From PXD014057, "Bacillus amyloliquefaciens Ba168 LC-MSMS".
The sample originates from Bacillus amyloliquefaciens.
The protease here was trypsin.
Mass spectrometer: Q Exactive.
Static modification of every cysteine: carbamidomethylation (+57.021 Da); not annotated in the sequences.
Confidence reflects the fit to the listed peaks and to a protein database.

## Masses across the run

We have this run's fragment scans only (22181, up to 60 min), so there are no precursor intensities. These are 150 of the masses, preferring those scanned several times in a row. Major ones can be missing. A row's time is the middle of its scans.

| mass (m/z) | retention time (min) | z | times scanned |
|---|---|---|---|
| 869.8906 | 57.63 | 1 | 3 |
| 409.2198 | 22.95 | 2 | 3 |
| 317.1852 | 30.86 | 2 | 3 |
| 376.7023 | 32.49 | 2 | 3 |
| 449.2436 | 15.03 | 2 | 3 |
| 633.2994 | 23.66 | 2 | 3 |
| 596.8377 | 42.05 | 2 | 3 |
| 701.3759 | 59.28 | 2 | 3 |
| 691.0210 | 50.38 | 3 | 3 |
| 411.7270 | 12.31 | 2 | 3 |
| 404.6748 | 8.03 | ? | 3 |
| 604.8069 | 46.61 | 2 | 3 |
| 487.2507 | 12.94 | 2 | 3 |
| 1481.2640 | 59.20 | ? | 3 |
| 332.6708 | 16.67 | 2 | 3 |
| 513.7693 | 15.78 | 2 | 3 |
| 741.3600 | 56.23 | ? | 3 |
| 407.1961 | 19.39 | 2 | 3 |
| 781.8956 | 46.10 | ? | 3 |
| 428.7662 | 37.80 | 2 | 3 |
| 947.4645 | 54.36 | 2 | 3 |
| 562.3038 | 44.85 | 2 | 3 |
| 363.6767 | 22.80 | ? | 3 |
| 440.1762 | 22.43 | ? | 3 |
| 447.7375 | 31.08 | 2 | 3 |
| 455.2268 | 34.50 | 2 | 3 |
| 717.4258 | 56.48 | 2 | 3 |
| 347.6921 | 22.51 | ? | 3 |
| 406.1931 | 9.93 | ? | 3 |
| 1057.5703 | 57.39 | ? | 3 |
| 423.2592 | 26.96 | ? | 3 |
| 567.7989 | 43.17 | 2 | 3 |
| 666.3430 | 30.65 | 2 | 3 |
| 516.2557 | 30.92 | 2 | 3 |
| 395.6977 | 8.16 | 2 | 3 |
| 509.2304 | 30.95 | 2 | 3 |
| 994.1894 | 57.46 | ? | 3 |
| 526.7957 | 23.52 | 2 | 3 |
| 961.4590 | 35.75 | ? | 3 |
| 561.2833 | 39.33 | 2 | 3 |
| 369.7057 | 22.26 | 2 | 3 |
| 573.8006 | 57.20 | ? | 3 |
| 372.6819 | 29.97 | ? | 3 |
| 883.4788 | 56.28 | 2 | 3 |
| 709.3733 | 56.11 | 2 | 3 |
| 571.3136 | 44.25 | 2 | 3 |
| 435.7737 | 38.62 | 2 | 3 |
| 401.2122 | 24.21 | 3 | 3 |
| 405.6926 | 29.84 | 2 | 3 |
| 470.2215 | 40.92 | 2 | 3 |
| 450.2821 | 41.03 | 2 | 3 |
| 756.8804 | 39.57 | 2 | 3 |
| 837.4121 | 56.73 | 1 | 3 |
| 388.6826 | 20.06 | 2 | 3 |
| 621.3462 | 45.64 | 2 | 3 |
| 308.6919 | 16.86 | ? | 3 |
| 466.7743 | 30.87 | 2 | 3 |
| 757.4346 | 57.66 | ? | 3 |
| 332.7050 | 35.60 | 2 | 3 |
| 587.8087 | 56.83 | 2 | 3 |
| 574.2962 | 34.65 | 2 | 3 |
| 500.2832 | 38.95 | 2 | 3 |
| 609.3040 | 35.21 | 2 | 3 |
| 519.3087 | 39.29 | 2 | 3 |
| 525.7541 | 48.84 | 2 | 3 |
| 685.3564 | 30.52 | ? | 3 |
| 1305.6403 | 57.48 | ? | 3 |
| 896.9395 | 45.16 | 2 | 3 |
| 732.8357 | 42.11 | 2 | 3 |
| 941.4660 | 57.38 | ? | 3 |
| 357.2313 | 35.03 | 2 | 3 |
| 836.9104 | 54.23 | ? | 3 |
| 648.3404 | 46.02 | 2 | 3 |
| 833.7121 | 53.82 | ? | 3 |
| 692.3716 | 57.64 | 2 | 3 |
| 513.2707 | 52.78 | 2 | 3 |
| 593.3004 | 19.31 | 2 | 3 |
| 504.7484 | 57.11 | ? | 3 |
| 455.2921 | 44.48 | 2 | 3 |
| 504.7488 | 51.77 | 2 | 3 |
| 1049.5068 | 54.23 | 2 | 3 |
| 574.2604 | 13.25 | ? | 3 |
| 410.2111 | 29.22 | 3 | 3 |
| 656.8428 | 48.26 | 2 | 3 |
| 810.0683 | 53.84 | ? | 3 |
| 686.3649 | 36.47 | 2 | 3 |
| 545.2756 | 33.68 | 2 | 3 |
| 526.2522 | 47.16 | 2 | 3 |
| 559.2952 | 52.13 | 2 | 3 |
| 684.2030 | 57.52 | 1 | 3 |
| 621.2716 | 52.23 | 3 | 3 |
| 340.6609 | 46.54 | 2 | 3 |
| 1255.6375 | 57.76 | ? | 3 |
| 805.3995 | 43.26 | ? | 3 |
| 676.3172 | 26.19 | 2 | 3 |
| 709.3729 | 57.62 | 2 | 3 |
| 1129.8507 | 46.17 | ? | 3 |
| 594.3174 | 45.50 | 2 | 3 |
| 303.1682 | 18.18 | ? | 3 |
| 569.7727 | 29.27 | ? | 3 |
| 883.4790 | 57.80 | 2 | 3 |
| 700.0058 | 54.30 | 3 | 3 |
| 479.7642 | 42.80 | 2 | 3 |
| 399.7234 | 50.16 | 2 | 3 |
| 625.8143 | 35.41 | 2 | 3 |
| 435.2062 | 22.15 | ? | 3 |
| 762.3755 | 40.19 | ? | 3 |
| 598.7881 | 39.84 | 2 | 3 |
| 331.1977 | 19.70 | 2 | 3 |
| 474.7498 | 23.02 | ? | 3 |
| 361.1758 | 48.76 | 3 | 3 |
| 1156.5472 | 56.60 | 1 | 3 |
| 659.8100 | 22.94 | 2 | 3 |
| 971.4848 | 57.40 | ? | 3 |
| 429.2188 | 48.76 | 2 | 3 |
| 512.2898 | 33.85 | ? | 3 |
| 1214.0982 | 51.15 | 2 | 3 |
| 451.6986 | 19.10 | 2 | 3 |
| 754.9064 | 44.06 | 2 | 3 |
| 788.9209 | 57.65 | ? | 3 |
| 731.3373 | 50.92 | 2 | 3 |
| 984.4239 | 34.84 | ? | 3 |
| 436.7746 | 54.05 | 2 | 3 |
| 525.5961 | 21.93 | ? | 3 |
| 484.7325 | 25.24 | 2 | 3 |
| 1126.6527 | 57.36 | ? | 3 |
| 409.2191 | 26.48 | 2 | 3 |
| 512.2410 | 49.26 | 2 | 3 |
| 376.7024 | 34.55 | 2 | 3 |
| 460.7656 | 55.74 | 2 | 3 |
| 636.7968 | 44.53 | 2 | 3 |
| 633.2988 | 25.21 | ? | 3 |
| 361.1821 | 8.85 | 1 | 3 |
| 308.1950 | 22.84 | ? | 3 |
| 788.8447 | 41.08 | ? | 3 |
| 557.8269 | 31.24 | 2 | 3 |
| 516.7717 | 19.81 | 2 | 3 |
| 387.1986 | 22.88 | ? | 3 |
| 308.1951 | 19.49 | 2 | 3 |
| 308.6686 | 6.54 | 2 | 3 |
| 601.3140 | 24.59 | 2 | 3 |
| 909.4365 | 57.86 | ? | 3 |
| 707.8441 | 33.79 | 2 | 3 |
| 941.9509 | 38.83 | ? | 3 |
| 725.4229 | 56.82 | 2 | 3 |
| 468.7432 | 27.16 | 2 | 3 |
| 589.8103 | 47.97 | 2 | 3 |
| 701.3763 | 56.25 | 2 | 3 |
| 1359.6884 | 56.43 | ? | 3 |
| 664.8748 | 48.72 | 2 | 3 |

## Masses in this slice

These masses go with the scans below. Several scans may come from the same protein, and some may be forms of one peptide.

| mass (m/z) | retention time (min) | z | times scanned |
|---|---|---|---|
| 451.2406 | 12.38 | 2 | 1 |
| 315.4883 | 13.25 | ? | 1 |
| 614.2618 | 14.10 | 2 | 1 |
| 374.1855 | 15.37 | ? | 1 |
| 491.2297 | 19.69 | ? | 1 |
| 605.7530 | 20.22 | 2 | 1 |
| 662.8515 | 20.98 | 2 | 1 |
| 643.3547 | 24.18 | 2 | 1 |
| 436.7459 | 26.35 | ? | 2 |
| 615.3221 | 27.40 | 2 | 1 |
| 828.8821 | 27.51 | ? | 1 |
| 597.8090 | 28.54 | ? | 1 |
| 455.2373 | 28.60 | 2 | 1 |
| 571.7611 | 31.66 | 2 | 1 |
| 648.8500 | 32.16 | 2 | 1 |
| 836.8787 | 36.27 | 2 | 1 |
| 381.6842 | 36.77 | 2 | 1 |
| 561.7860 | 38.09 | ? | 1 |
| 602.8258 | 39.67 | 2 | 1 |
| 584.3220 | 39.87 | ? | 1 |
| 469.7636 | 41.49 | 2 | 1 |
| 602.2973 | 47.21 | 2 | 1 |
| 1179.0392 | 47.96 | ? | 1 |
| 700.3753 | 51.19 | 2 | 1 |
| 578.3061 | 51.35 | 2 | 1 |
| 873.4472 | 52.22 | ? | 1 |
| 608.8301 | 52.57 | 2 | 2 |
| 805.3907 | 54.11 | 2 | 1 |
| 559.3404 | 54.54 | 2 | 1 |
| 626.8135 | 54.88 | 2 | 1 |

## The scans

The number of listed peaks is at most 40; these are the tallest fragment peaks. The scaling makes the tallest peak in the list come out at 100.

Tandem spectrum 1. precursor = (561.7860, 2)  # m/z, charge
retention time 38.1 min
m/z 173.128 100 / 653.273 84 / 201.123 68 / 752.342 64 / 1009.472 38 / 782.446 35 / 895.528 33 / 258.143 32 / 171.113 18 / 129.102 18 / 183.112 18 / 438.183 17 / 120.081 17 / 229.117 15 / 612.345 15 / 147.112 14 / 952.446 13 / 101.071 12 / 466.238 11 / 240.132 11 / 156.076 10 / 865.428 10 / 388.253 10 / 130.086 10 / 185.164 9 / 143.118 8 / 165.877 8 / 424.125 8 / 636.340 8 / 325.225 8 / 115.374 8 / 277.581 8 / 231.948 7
Peptide: IGSLVSQCMK
Estimated confidence: 0.99
Source protein: D-3-phosphoglycerate dehydrogenase (BKP66_13955, A0AAP7N634)
Assigned peaks: internal-SL-28 (173.128), y5 (653.273), internal-SL (201.123), y6 (752.342), y9 (1009.472), b3 (258.143), b2 (171.113), y1-18 (129.102), internal-SL-18 (183.112), y3 (438.183), y1 (147.112), y8 (952.446), immonium Q (101.071), b3-18 (240.132), y7 (865.428), y1-17 (130.086), a2 (143.118)

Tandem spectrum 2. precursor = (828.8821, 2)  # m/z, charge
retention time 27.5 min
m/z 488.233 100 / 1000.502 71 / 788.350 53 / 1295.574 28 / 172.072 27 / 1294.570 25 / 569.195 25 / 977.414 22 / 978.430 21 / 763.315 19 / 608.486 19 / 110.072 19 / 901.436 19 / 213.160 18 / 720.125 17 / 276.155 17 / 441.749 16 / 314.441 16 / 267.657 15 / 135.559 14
Peptide: NGGNNEAVIYHPDEK
Estimated confidence: 0.90
Source protein: Aldose 1-epimerase (PV946_00015, A0AAP3YAJ0)
Assigned peaks: y4 (488.233), y8 (1000.502), y6 (788.350), b2 (172.072), b6-17 (569.195), immonium H (110.072), y7 (901.436), internal-VI (213.160), y2 (276.155)

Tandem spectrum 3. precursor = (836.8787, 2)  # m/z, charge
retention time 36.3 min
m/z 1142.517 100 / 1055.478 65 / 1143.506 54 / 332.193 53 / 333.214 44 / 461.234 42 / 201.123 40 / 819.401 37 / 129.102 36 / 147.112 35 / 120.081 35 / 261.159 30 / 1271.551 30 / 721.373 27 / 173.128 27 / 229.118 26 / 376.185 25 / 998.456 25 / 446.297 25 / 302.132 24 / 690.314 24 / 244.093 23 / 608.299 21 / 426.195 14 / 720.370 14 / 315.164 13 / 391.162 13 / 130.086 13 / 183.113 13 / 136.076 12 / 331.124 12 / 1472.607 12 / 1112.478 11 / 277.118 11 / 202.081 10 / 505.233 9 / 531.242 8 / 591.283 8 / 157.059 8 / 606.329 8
Peptide: ISSNESGYDNCISVK
Estimated confidence: 0.99
Source protein: D-3-phosphoglycerate dehydrogenase (BKP66_13955, A0AAP7N634)
Assigned peaks: y10 (1142.517), y9 (1055.478), y3 (333.214), b2 (201.123), y1-18 (129.102), y1 (147.112), y11 (1271.551), a2 (173.128), y8 (998.456), y4 (446.297), internal-NE (244.093), y6 (720.370), y1-17 (130.086), b2-18 (183.113), immonium Y (136.076), internal-SNE (331.124), y13 (1472.607), internal-SN (202.081), b5 (531.242), y5 (606.329)

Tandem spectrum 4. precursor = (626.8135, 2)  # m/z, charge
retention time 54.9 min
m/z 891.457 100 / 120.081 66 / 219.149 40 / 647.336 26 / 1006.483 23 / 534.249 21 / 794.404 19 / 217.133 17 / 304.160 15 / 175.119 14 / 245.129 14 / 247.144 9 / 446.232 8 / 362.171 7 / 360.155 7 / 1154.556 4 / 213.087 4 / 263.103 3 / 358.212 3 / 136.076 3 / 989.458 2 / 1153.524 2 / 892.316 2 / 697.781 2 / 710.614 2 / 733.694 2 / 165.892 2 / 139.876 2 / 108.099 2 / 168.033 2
Peptide: VFDPFLTEER
Estimated confidence: 0.99
Source protein: D-3-phosphoglycerate dehydrogenase (BKP66_13955, A0AAP7N634)
Assigned peaks: y7 (891.457), immonium F (120.081), a2 (219.149), y5 (647.336), y8 (1006.483), y4 (534.249), y6 (794.404), internal-PF-28 (217.133), y2 (304.160), y1 (175.119), internal-PF (245.129), b2 (247.144), y7^2 (446.232), b3 (362.171), internal-FDP (360.155), internal-DP (213.087), internal-FD (263.103), internal-PFL (358.212), y8-17 (989.458)

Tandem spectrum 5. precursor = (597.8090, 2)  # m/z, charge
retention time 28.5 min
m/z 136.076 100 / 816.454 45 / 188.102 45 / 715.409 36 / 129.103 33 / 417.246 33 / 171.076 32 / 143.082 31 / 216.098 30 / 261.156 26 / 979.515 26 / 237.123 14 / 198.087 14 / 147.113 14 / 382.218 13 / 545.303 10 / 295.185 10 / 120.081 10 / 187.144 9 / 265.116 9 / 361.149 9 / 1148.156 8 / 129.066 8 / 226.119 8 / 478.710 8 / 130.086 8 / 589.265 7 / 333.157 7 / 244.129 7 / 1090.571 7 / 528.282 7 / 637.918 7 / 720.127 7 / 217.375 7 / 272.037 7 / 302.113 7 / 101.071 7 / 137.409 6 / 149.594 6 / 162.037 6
Peptide: NTYTGIQGVNK
Estimated confidence: 0.99
Source protein: Choline ABC transporter permease (BKP66_08875, A0AAP7N7N6)
Assigned peaks: immonium Y (136.076), y8 (816.454), a2 (188.102), y7 (715.409), y1-18 (129.103), y4 (417.246), b2 (216.098), y2 (261.156), y9 (979.515), internal-TY-28 (237.123), b2-18 (198.087), y1 (147.113), y5 (545.303), internal-TY (265.116), b3-18 (361.149), y1-17 (130.086), y2-17 (244.129), y5-17 (528.282), immonium Q (101.071)

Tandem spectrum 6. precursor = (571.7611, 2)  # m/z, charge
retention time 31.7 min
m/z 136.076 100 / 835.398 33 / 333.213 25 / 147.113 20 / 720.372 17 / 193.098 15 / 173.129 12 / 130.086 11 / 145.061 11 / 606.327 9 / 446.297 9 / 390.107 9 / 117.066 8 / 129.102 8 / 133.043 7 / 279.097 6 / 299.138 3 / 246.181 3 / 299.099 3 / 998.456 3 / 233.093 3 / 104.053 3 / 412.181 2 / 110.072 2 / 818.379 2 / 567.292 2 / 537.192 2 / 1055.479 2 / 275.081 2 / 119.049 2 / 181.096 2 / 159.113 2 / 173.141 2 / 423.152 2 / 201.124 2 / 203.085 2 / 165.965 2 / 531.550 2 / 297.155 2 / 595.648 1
Compared with scan 3, the neutral mass is about 530.24 Da lighter. The peaks in common include that scan's y1, y3, y4, y5, y6, y8 and y9.
Peptide: SGYDNCISVK
Estimated confidence: 0.99
Source protein: D-3-phosphoglycerate dehydrogenase (BKP66_13955, A0AAP7N634)
Assigned peaks: immonium Y (136.076), y7 (835.398), y3 (333.213), y1 (147.113), y6 (720.372), internal-IS-28 (173.129), y1-17 (130.086), b2 (145.061), y5 (606.327), y4 (446.297), internal-DNC (390.107), a2 (117.066), y1-18 (129.102), immonium C(cam) (133.043), internal-YD (279.097), y2 (246.181), y8 (998.456), y7-17 (818.379), b5 (537.192), y9 (1055.479), internal-NC (275.081), b4 (423.152), internal-IS (201.124)

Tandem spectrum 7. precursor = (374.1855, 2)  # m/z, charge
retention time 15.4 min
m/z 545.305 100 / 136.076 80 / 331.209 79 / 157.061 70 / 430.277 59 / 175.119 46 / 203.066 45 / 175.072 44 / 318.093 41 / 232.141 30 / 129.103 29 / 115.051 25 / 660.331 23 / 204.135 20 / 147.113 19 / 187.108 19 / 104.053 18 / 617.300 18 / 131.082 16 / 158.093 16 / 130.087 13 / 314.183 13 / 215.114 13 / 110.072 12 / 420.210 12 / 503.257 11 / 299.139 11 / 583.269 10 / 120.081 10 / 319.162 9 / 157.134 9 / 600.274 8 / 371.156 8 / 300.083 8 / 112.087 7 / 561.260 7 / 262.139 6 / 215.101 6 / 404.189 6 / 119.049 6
Peptide: SDDVVGR
Estimated confidence: 0.99
Source protein: DNA-directed RNA polymerase subunit beta (rpoB, A0A9Q3LN71)
Assigned peaks: y5 (545.305), y3 (331.209), y4 (430.277), y1 (175.119), b2 (203.066), a2 (175.072), b3 (318.093), y2 (232.141), y6 (660.331), internal-DV-28 (187.108), y1-17 (158.093), y3-17 (314.183), y2-17 (215.114), b3-18 (300.083), immonium R-17 (112.087), internal-DV (215.101)

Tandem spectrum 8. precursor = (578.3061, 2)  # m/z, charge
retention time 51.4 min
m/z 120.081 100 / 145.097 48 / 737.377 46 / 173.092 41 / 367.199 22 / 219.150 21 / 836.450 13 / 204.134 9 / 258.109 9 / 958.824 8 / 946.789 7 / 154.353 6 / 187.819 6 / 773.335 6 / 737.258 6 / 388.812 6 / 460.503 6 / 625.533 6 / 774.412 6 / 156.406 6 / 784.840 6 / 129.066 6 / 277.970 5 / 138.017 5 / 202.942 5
Peptide: TAFVGAELYGK
Estimated confidence: 0.99
Source protein: D-3-phosphoglycerate dehydrogenase (BKP66_13955, A0AAP7N634)
Assigned peaks: immonium F (120.081), a2 (145.097), y7 (737.377), b2 (173.092), y3 (367.199), y8 (836.450), y2 (204.134), internal-GAE (258.109), internal-GA (129.066)

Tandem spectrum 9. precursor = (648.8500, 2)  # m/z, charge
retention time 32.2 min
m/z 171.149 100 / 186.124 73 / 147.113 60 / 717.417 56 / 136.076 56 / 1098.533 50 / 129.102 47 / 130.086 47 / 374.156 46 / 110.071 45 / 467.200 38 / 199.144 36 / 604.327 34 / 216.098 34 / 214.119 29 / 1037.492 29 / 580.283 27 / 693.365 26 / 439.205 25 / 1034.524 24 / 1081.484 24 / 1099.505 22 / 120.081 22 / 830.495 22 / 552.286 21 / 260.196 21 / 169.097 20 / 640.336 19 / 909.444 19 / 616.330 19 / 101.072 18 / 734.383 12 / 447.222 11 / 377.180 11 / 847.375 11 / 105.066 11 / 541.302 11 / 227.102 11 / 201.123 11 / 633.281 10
Peptide: SQNHILSEQLK
Estimated confidence: 0.99
Source protein: Septation ring formation regulator EzrA (ezrA, A0AAP7TAA1)
Assigned peaks: y1 (147.113), y6 (717.417), y1-18 (129.102), y1-17 (130.086), immonium H (110.071), b4 (467.200), y5 (604.327), b2 (216.098), b9 (1037.492), b5 (580.283), b6 (693.365), a4 (439.205), y7 (830.495), a5 (552.286), y2 (260.196), precursor-17^2 (640.336), b8 (909.444), immonium Q (101.072), y9^2 (541.302), internal-LS (201.123)
Probable co-eluting peptide: NVYAVDADGNEK [z=2] - b2 (214.119), b3 (377.180), y4 (447.222), y6 (633.281), y8 (847.375), y10 (1081.484)

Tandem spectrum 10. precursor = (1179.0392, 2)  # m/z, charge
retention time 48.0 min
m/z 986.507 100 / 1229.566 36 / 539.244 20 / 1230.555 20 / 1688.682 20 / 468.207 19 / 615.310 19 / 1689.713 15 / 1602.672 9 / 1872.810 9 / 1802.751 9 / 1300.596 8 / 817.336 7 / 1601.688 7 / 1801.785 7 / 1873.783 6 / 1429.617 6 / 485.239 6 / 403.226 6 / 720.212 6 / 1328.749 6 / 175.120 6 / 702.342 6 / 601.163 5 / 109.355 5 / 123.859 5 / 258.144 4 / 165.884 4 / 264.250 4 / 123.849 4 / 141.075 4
Peptide: QADGLALSGDEAPEETASPDVER
Estimated confidence: 0.90
Source protein: DNA-directed RNA polymerase subunit beta (rpoB, A0A9Q3LN71)
Assigned peaks: y11 (1229.566), b6-17 (539.244), b5-17 (468.207), y5 (615.310), y18 (1872.810), y12 (1300.596), y15 (1601.688), y17 (1801.785), y13 (1429.617), b5 (485.239), y3 (403.226), y1 (175.120), y6 (702.342), internal-LSG (258.144)

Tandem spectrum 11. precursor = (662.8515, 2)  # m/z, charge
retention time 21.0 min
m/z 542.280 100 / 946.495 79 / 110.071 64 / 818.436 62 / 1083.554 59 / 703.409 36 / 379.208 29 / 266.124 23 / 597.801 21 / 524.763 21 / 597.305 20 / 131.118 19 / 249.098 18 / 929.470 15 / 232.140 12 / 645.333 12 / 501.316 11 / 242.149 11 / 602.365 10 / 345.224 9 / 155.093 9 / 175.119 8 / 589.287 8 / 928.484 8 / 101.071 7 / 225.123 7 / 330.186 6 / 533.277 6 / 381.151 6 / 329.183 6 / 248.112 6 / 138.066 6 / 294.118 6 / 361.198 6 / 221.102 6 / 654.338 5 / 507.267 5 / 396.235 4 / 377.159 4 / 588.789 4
Peptide: IQHQDTTGVIGR
Estimated confidence: 0.99
Source protein: D-3-phosphoglycerate dehydrogenase (BKP66_13955, A0AAP7N634)
Assigned peaks: y10^2 (542.280), y9 (946.495), immonium H (110.071), y8 (818.436), y10 (1083.554), y7 (703.409), b3 (379.208), internal-QH (266.124), y11-17^2 (597.801), y11-18^2 (597.305), y9-17 (929.470), y2 (232.140), y5 (501.316), b2 (242.149), y6 (602.365), y3 (345.224), y1 (175.119), y9-18 (928.484), immonium Q (101.071), b2-17 (225.123), y10-18^2 (533.277), internal-HQD (381.151), b3-18 (361.198), precursor-17^2 (654.338), b4 (507.267)

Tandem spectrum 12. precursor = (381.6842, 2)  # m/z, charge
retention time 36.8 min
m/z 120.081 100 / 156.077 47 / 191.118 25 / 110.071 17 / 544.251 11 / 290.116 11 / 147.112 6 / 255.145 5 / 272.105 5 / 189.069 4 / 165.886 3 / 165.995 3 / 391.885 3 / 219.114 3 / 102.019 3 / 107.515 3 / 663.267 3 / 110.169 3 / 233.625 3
Peptide: AFGMTVH
Estimated confidence: 0.85
Source protein: D-3-phosphoglycerate dehydrogenase (BKP66_13955, A0AAP7N634)
Assigned peaks: immonium F (120.081), y1 (156.077), a2 (191.118), immonium H (110.071), y5 (544.251), internal-GMT (290.116), y2 (255.145), internal-GMT-18 (272.105), internal-GM (189.069), b2 (219.114)

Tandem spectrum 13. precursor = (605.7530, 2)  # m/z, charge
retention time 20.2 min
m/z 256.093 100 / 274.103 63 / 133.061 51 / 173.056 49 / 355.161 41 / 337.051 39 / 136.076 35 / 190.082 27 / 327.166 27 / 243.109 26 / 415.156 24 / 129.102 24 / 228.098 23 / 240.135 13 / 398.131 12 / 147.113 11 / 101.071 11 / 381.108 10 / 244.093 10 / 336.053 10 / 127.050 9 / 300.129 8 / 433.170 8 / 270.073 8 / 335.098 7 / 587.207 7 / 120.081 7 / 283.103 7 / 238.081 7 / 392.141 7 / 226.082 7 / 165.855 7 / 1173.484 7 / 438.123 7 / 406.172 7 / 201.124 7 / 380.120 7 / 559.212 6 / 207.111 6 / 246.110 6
Peptide: unknown

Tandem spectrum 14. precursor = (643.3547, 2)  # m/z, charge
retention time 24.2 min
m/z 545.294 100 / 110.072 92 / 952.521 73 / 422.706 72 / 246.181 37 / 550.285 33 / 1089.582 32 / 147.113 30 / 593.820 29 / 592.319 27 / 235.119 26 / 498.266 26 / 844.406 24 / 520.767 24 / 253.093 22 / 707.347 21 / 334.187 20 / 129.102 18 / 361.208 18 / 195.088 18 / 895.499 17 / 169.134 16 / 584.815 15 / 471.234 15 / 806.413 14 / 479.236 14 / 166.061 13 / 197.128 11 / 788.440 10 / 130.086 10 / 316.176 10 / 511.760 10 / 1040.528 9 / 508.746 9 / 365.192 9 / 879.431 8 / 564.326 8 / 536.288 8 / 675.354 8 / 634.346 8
Peptide: VPHGGGGIIHDVK
Estimated confidence: 0.99
Source protein: DNA-directed RNA polymerase subunit beta (rpoB, A0A9Q3LN71)
Assigned peaks: y11^2 (545.294), immonium H (110.072), y10 (952.521), y2 (246.181), y11 (1089.582), y1 (147.113), y12^2 (593.820), internal-PH (235.119), y4 (498.266), b11^2 (520.767), internal-HD (253.093), b3 (334.187), y1-18 (129.102), y3 (361.208), internal-HG (195.088), y9 (895.499), a2 (169.134), y12-18^2 (584.815), b2 (197.128), b9 (788.440), y1-17 (130.086), b3-18 (316.176), b11-18^2 (511.760), b11 (1040.528), y11-18^2 (536.288), b8 (675.354), precursor-18^2 (634.346)

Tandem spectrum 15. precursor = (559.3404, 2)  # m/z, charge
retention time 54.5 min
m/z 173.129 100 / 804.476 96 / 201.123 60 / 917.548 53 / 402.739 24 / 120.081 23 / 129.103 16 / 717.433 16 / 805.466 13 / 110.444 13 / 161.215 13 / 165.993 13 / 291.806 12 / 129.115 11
Peptide: SLLSGFLKPR
Estimated confidence: 0.80
Source protein: D-3-phosphoglycerate dehydrogenase (BKP66_13955, A0AAP7N634), if the peptide is right
Assigned peaks: a2 (173.129), y7 (804.476), b2 (201.123), y8 (917.548), y7^2 (402.739), immonium F (120.081), y6 (717.433), immonium R (129.115)

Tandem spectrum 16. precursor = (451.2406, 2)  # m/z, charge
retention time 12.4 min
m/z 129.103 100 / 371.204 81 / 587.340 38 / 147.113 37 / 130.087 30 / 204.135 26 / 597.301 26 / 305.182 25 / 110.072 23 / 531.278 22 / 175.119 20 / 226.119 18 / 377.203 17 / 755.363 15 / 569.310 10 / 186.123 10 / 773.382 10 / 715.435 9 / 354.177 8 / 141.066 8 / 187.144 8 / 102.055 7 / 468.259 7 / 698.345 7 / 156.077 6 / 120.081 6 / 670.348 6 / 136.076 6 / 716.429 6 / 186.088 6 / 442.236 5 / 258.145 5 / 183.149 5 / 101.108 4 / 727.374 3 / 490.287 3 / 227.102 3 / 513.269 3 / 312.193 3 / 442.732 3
Peptide: RVDPETGK
Estimated confidence: 0.99
Source protein: DNA-directed RNA polymerase subunit beta (rpoB, A0A9Q3LN71)
Assigned peaks: y1-18 (129.103), b3 (371.204), y1 (147.113), y1-17 (130.087), y2 (204.135), b5 (597.301), y3 (305.182), y5 (531.278), b4-17^2 (226.119), b7 (755.363), y2-18 (186.123), b3-17 (354.177), immonium E (102.055), b4 (468.259), b6 (698.345), a6 (670.348), precursor-18^2 (442.236), immonium K (101.108), a7 (727.374), internal-PE (227.102), y5-18 (513.269), precursor-17^2 (442.732)
Probable co-eluting peptide: ANKPITEK [z=2] - b2 (186.088), y3 (377.203), y4 (490.287), y5 (587.340), y6 (715.435)

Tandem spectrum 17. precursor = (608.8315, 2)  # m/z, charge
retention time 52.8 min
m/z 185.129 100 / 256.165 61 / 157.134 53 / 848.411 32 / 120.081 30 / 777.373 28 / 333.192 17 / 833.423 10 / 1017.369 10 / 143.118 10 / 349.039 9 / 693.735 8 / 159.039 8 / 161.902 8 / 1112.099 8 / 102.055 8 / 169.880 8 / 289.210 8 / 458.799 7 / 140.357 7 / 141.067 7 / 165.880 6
Peptide: LAALASEEVWK
Estimated confidence: 0.99
Source protein: Dihydroneopterin aldolase (BKP66_09095, A0AAP7NA76)
Assigned peaks: b2 (185.129), b3 (256.165), a2 (157.134), y7 (848.411), y6 (777.373), y2 (333.192), immonium E (102.055)

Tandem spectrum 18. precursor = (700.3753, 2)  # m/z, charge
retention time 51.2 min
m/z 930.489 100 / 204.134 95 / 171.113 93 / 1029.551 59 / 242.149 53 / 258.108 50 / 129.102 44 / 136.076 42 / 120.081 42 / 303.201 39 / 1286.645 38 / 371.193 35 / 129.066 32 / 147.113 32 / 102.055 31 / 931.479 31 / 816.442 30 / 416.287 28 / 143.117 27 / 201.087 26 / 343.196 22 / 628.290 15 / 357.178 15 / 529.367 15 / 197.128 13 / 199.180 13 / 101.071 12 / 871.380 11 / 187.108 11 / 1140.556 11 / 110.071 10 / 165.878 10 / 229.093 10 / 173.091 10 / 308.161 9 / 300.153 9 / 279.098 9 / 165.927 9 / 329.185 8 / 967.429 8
Peptide: IGAEVNDGDLLVGK
Estimated confidence: 0.99
Source protein: DNA-directed RNA polymerase subunit beta (rpoB, A0A9Q3LN71)
Assigned peaks: y9 (930.489), y2 (204.134), b2 (171.113), y10 (1029.551), b3 (242.149), internal-GAE (258.108), y1-18 (129.102), y3 (303.201), y13 (1286.645), b4 (371.193), internal-GA (129.066), y1 (147.113), immonium E (102.055), y8 (816.442), y4 (416.287), a2 (143.117), internal-AE (201.087), a4 (343.196), internal-GAEV (357.178), y5 (529.367), internal-GA-28 (101.071), b9 (871.380), y2-17 (187.108), internal-AE-28 (173.091), internal-AEV (300.153), b10-17 (967.429)

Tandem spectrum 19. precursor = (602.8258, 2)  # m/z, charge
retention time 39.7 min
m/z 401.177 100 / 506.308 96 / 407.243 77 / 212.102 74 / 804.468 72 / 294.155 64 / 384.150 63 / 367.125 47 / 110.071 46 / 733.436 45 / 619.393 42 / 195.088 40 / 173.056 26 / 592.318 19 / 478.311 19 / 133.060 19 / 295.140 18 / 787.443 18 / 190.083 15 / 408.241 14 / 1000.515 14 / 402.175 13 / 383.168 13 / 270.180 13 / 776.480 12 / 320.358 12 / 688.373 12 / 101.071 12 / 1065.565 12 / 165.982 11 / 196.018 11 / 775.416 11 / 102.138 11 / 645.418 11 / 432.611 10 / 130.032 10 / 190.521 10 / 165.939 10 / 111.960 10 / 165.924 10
Peptide: HGVIVINAPNGN
Estimated confidence: 0.99
Source protein: D-3-phosphoglycerate dehydrogenase (BKP66_13955, A0AAP7N634)
Assigned peaks: y4 (401.177), b5 (506.308), b4 (407.243), internal-PN (212.102), b8 (804.468), b3 (294.155), y4-17 (384.150), immonium H (110.071), b7 (733.436), b6 (619.393), b2 (195.088), y2-17 (173.056), a5 (478.311), y1 (133.060), b8-17 (787.443), y2 (190.083), y4-18 (383.168), internal-GVI (270.180), a8 (776.480)

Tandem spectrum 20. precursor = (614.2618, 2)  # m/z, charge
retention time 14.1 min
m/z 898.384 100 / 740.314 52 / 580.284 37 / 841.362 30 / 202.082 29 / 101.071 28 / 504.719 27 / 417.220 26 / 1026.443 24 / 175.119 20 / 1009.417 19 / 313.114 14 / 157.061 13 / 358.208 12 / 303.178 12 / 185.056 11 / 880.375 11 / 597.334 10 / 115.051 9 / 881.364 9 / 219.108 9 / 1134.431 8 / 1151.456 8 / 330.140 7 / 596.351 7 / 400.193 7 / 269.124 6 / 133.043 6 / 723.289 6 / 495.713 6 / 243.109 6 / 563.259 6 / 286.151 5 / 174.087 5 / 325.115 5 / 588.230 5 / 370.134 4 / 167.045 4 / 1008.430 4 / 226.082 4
Peptide: SNQGTCYNQR
Estimated confidence: 0.99
Source protein: DNA-directed RNA polymerase subunit beta (rpoB, A0A9Q3LN71)
Assigned peaks: y7 (898.384), y5 (740.314), y4 (580.284), y6 (841.362), b2 (202.082), immonium Q (101.071), y8-18^2 (504.719), y3 (417.220), y8 (1026.443), y1 (175.119), y8-17 (1009.417), b3-17 (313.114), y2 (303.178), b2-17 (185.056), y7-18 (880.375), y7-17 (881.364), b3 (330.140), y3-17 (400.193), immonium C(cam) (133.043), y5-17 (723.289), internal-NQ (243.109), y4-17 (563.259), y2-17 (286.151), a2 (174.087), b4-17 (370.134), y8-18 (1008.430)

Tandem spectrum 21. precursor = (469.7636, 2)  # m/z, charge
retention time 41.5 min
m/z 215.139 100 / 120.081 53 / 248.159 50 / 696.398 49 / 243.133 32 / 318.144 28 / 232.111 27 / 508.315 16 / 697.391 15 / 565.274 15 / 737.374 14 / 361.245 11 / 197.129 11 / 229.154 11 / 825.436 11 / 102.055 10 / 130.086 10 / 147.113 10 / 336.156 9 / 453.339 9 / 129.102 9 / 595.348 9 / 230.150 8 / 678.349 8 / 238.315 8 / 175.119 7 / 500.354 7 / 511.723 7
Peptide: LETSFITK
Estimated confidence: 0.99
Source protein: D-3-phosphoglycerate dehydrogenase (BKP66_13955, A0AAP7N634)
Assigned peaks: a2 (215.139), immonium F (120.081), y2 (248.159), y6 (696.398), b2 (243.133), internal-TSF-18 (318.144), y4 (508.315), y3 (361.245), y7 (825.436), immonium E (102.055), y1-17 (130.086), y1 (147.113), internal-TSF (336.156), y1-18 (129.102), y5 (595.348), y2-18 (230.150)

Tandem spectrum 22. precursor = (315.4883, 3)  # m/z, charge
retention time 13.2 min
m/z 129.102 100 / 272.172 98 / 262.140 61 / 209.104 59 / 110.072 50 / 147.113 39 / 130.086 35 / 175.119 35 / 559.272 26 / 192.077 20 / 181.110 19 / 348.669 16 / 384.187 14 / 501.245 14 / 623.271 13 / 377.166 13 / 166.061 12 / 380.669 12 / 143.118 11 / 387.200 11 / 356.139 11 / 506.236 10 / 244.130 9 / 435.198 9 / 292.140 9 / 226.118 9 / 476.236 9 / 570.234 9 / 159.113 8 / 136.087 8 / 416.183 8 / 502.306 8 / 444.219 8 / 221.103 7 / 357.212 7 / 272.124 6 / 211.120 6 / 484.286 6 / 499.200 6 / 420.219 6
Peptide: LAHM(+15.99)VDDK
Estimated confidence: 0.99
Source protein: DNA-directed RNA polymerase subunit beta (rpoB, A0A9Q3LN71)
Assigned peaks: y1-18 (129.102), y2 (262.140), immonium H (110.072), y1 (147.113), y1-17 (130.086), y5-64 (559.272), y6-64^2 (348.669), y7-64^2 (384.187), y5 (623.271), y3 (377.166), y6^2 (380.669), internal-AHM(+15.99) (356.139), y2-18 (244.130), y4 (476.236), y7^2 (416.183), internal-HM(+15.99)VD (499.200)

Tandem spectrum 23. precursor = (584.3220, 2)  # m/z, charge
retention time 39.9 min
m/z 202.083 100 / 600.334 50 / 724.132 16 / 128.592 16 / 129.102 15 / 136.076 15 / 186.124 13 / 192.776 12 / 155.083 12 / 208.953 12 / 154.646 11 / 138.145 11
Peptide: SNVPGIPEQVK
Estimated confidence: 0.60
Source protein: Septation ring formation regulator EzrA (ezrA, A0AAP7TAA1), if the peptide is right
Assigned peaks: b2 (202.083), y5 (600.334), y1-18 (129.102), internal-PG (155.083)

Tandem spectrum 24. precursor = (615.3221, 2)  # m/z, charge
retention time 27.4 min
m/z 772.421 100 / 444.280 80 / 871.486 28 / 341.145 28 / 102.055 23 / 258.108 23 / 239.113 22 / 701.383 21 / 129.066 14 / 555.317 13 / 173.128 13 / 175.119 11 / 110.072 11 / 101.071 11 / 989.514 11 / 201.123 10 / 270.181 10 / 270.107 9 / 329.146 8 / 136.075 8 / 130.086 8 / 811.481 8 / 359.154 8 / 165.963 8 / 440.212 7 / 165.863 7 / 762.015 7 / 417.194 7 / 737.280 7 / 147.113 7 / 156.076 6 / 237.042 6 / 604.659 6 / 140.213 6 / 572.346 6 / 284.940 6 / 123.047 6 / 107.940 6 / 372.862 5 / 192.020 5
Peptide: AGETVAEQPSIK
Estimated confidence: 0.99
Source protein: Dihydroneopterin aldolase (BKP66_09095, A0AAP7NA76)
Assigned peaks: y7 (772.421), y4 (444.280), y8 (871.486), b4-18 (341.145), immonium E (102.055), b3 (258.108), y6 (701.383), b2 (129.066), y5-17 (555.317), internal-TV-28 (173.128), a2 (101.071), internal-TV (201.123), internal-AEQ (329.146), y1-17 (130.086), b4 (359.154), b5-18 (440.212), y1 (147.113), y5 (572.346)

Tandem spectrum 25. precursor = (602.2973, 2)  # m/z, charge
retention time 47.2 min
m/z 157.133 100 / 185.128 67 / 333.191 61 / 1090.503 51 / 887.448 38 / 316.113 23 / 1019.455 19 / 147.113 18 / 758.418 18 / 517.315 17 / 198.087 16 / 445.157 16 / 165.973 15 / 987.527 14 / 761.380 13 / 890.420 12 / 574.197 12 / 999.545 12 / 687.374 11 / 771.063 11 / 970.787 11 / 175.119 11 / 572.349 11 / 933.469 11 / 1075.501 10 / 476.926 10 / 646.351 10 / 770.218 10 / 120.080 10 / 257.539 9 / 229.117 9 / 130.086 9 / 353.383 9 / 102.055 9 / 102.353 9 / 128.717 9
Peptide: no confident match

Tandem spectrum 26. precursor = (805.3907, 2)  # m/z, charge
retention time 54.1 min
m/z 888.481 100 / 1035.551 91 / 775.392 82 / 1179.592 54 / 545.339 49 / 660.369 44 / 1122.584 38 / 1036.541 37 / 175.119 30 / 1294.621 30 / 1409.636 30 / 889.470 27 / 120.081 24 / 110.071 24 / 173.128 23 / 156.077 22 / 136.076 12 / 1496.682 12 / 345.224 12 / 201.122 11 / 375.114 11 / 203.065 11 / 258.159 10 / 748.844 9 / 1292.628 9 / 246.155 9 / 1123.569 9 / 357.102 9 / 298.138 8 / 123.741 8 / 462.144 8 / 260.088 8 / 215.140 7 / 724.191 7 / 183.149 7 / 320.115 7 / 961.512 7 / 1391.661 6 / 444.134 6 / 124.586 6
Peptide: LSDDGSFLDDSIVAR
Estimated confidence: 0.99
Source protein: DNA-directed RNA polymerase subunit beta (rpoB, A0A9Q3LN71)
Assigned peaks: y8 (888.481), y9 (1035.551), y7 (775.392), y11 (1179.592), y5 (545.339), y6 (660.369), y10 (1122.584), y1 (175.119), y12 (1294.621), y13 (1409.636), immonium F (120.081), a2 (173.128), y14 (1496.682), y3 (345.224), b2 (201.122), internal-SDDG (375.114), internal-SD (203.065), y14^2 (748.844), y2 (246.155), b3-18 (298.138), internal-DGS (260.088)

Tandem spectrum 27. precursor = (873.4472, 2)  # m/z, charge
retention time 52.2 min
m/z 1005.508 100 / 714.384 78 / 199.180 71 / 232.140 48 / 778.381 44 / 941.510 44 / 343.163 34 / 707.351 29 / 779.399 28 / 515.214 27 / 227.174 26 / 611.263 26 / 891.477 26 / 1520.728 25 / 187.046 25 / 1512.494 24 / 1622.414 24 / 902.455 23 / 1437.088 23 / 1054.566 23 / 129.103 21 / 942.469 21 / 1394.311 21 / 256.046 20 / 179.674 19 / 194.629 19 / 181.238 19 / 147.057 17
Peptide: ILGDNDINIATM(+15.99)QVGR
Estimated confidence: 0.90
Source protein: D-3-phosphoglycerate dehydrogenase (BKP66_13955, A0AAP7N634)
Assigned peaks: y9 (1005.508), y7-64 (714.384), a2 (199.180), y2 (232.140), y7 (778.381), y9-64 (941.510), internal-NDI (343.163), y6 (707.351), b2 (227.174), b6-17 (611.263), y8 (891.477)

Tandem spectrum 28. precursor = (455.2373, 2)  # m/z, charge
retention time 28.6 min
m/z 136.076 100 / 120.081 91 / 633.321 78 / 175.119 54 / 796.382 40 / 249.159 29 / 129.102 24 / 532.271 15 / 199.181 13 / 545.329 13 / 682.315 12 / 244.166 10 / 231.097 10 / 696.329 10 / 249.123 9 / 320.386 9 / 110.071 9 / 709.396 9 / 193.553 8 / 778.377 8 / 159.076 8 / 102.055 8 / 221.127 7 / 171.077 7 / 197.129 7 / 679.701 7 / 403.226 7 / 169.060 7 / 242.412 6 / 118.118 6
Peptide: IYTEIDR
Estimated confidence: 0.99
Source protein: Septation ring formation regulator EzrA (ezrA, A0AAP7TAA1)
Assigned peaks: immonium Y (136.076), y5 (633.321), y1 (175.119), y6 (796.382), a2 (249.159), y4 (532.271), internal-TE (231.097), y6-18 (778.377), immonium E (102.055), y3 (403.226)

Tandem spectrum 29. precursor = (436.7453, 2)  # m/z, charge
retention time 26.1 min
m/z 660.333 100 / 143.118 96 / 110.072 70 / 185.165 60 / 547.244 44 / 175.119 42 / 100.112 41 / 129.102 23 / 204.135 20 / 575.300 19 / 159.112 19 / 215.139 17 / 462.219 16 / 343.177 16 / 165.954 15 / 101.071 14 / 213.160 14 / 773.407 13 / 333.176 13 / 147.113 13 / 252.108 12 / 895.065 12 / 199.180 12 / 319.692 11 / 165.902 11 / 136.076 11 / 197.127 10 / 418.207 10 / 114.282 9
Peptide: VLLEQDR
Estimated confidence: 0.99
Source protein: Septation ring formation regulator EzrA (ezrA, A0AAP7TAA1)
Assigned peaks: y5 (660.333), a2 (185.165), y4 (547.244), y1 (175.119), immonium Q (101.071), b2 (213.160), y6 (773.407), y3 (418.207)

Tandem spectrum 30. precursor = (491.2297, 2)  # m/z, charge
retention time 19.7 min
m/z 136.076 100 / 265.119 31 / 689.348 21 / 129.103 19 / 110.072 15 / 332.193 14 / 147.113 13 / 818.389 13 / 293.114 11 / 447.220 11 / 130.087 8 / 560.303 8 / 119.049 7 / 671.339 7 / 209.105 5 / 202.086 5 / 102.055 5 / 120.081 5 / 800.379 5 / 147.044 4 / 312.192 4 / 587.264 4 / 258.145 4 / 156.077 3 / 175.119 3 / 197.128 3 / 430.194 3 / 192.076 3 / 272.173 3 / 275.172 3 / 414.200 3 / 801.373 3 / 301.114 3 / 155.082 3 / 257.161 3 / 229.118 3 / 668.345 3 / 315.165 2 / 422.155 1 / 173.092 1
Peptide: YEEIDGQK
Estimated confidence: 0.99
Source protein: DNA-directed RNA polymerase subunit beta (rpoB, A0A9Q3LN71)
Assigned peaks: immonium Y (136.076), a2 (265.119), y6 (689.348), y1-18 (129.103), y3 (332.193), y1 (147.113), y7 (818.389), b2 (293.114), y4 (447.220), y1-17 (130.087), y5 (560.303), y6-18 (671.339), immonium E (102.055), y7-18 (800.379), y2-17 (258.145), y4-17 (430.194), y2 (275.172), internal-IDGQ (414.200), internal-DGQ (301.114), y2-18 (257.161), internal-ID (229.118), y3-17 (315.165), b3 (422.155)

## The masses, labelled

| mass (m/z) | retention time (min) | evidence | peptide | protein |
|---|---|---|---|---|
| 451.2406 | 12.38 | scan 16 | RVDPETGK | rpoB |
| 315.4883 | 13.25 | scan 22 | LAHM(+15.99)VDDK | rpoB |
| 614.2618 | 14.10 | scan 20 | SNQGTCYNQR | rpoB |
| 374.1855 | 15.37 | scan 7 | SDDVVGR | rpoB |
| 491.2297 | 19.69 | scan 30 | YEEIDGQK | rpoB |
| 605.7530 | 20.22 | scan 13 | no label | - |
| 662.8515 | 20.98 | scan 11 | IQHQDTTGVIGR | D-3-phosphoglycerate dehydrogenase (A0AAP7N634) |
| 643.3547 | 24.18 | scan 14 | VPHGGGGIIHDVK | rpoB |
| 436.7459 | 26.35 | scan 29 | VLLEQDR | ezrA |
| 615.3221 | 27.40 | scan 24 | AGETVAEQPSIK | Dihydroneopterin aldolase (A0AAP7NA76) |
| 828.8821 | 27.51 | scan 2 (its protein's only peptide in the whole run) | NGGNNEAVIYHPDEK | Aldose 1-epimerase (A0AAP3YAJ0) (rests on one peptide) |
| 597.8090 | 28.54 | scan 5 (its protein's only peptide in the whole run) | NTYTGIQGVNK | Choline ABC transporter permease (A0AAP7N7N6) (rests on one peptide) |
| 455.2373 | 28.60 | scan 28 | IYTEIDR | ezrA |
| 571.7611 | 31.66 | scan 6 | SGYDNCISVK | D-3-phosphoglycerate dehydrogenase (A0AAP7N634) |
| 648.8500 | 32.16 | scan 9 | SQNHILSEQLK | ezrA |
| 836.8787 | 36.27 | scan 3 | ISSNESGYDNCISVK | D-3-phosphoglycerate dehydrogenase (A0AAP7N634) |
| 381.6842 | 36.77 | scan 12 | AFGMTVH | D-3-phosphoglycerate dehydrogenase (A0AAP7N634) |
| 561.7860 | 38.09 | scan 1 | IGSLVSQCMK | D-3-phosphoglycerate dehydrogenase (A0AAP7N634) |
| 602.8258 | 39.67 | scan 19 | HGVIVINAPNGN | D-3-phosphoglycerate dehydrogenase (A0AAP7N634) |
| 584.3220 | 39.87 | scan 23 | SNVPGIPEQVK (uncertain) | ezrA, if the peptide is right |
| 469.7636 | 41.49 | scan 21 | LETSFITK | D-3-phosphoglycerate dehydrogenase (A0AAP7N634) |
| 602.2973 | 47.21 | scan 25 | no label | - |
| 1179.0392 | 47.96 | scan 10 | QADGLALSGDEAPEETASPDVER | rpoB |
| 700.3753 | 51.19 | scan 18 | IGAEVNDGDLLVGK | rpoB |
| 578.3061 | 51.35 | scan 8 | TAFVGAELYGK | D-3-phosphoglycerate dehydrogenase (A0AAP7N634) |
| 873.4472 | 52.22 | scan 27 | ILGDNDINIATM(+15.99)QVGR | D-3-phosphoglycerate dehydrogenase (A0AAP7N634) |
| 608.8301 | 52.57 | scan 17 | LAALASEEVWK | Dihydroneopterin aldolase (A0AAP7NA76) |
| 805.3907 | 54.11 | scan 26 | LSDDGSFLDDSIVAR | rpoB |
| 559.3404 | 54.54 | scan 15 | SLLSGFLKPR (uncertain) | D-3-phosphoglycerate dehydrogenase (A0AAP7N634), if the peptide is right |
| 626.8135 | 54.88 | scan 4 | VFDPFLTEER | D-3-phosphoglycerate dehydrogenase (A0AAP7N634) |

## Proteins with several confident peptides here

- Scans 1, 3, 4, 6, 8, 11, 12, 19, 21 and 27: 10 peptides of D-3-phosphoglycerate dehydrogenase (BKP66_13955, A0AAP7N634). These scans cover residues 84-95, 129-139, 159-175, 332-341, 358-365, 400-414, 455-466 and 470-485 of its 525 residues. Scan 15 may belong here too.
- Scans 7, 10, 14, 16, 18, 20, 22, 26 and 30: 9 peptides of DNA-directed RNA polymerase subunit beta (rpoB, A0A9Q3LN71). These scans cover residues 549-556, 581-595, 695-702, 718-727, 832-845, 879-891, 1040-1047, 1100-1106 and 1165-1187 of its 1193 residues.
- Scans 9, 28 and 29: 3 peptides of Septation ring formation regulator EzrA (ezrA, A0AAP7TAA1). These scans cover residues 25-31, 197-203 and 513-523 of its 563 residues. Scan 23 may belong here too.
- Scans 17 and 24: 2 peptides of Dihydroneopterin aldolase (BKP66_09095, A0AAP7NA76). These scans cover residues 35-46 and 108-118 of its 223 residues.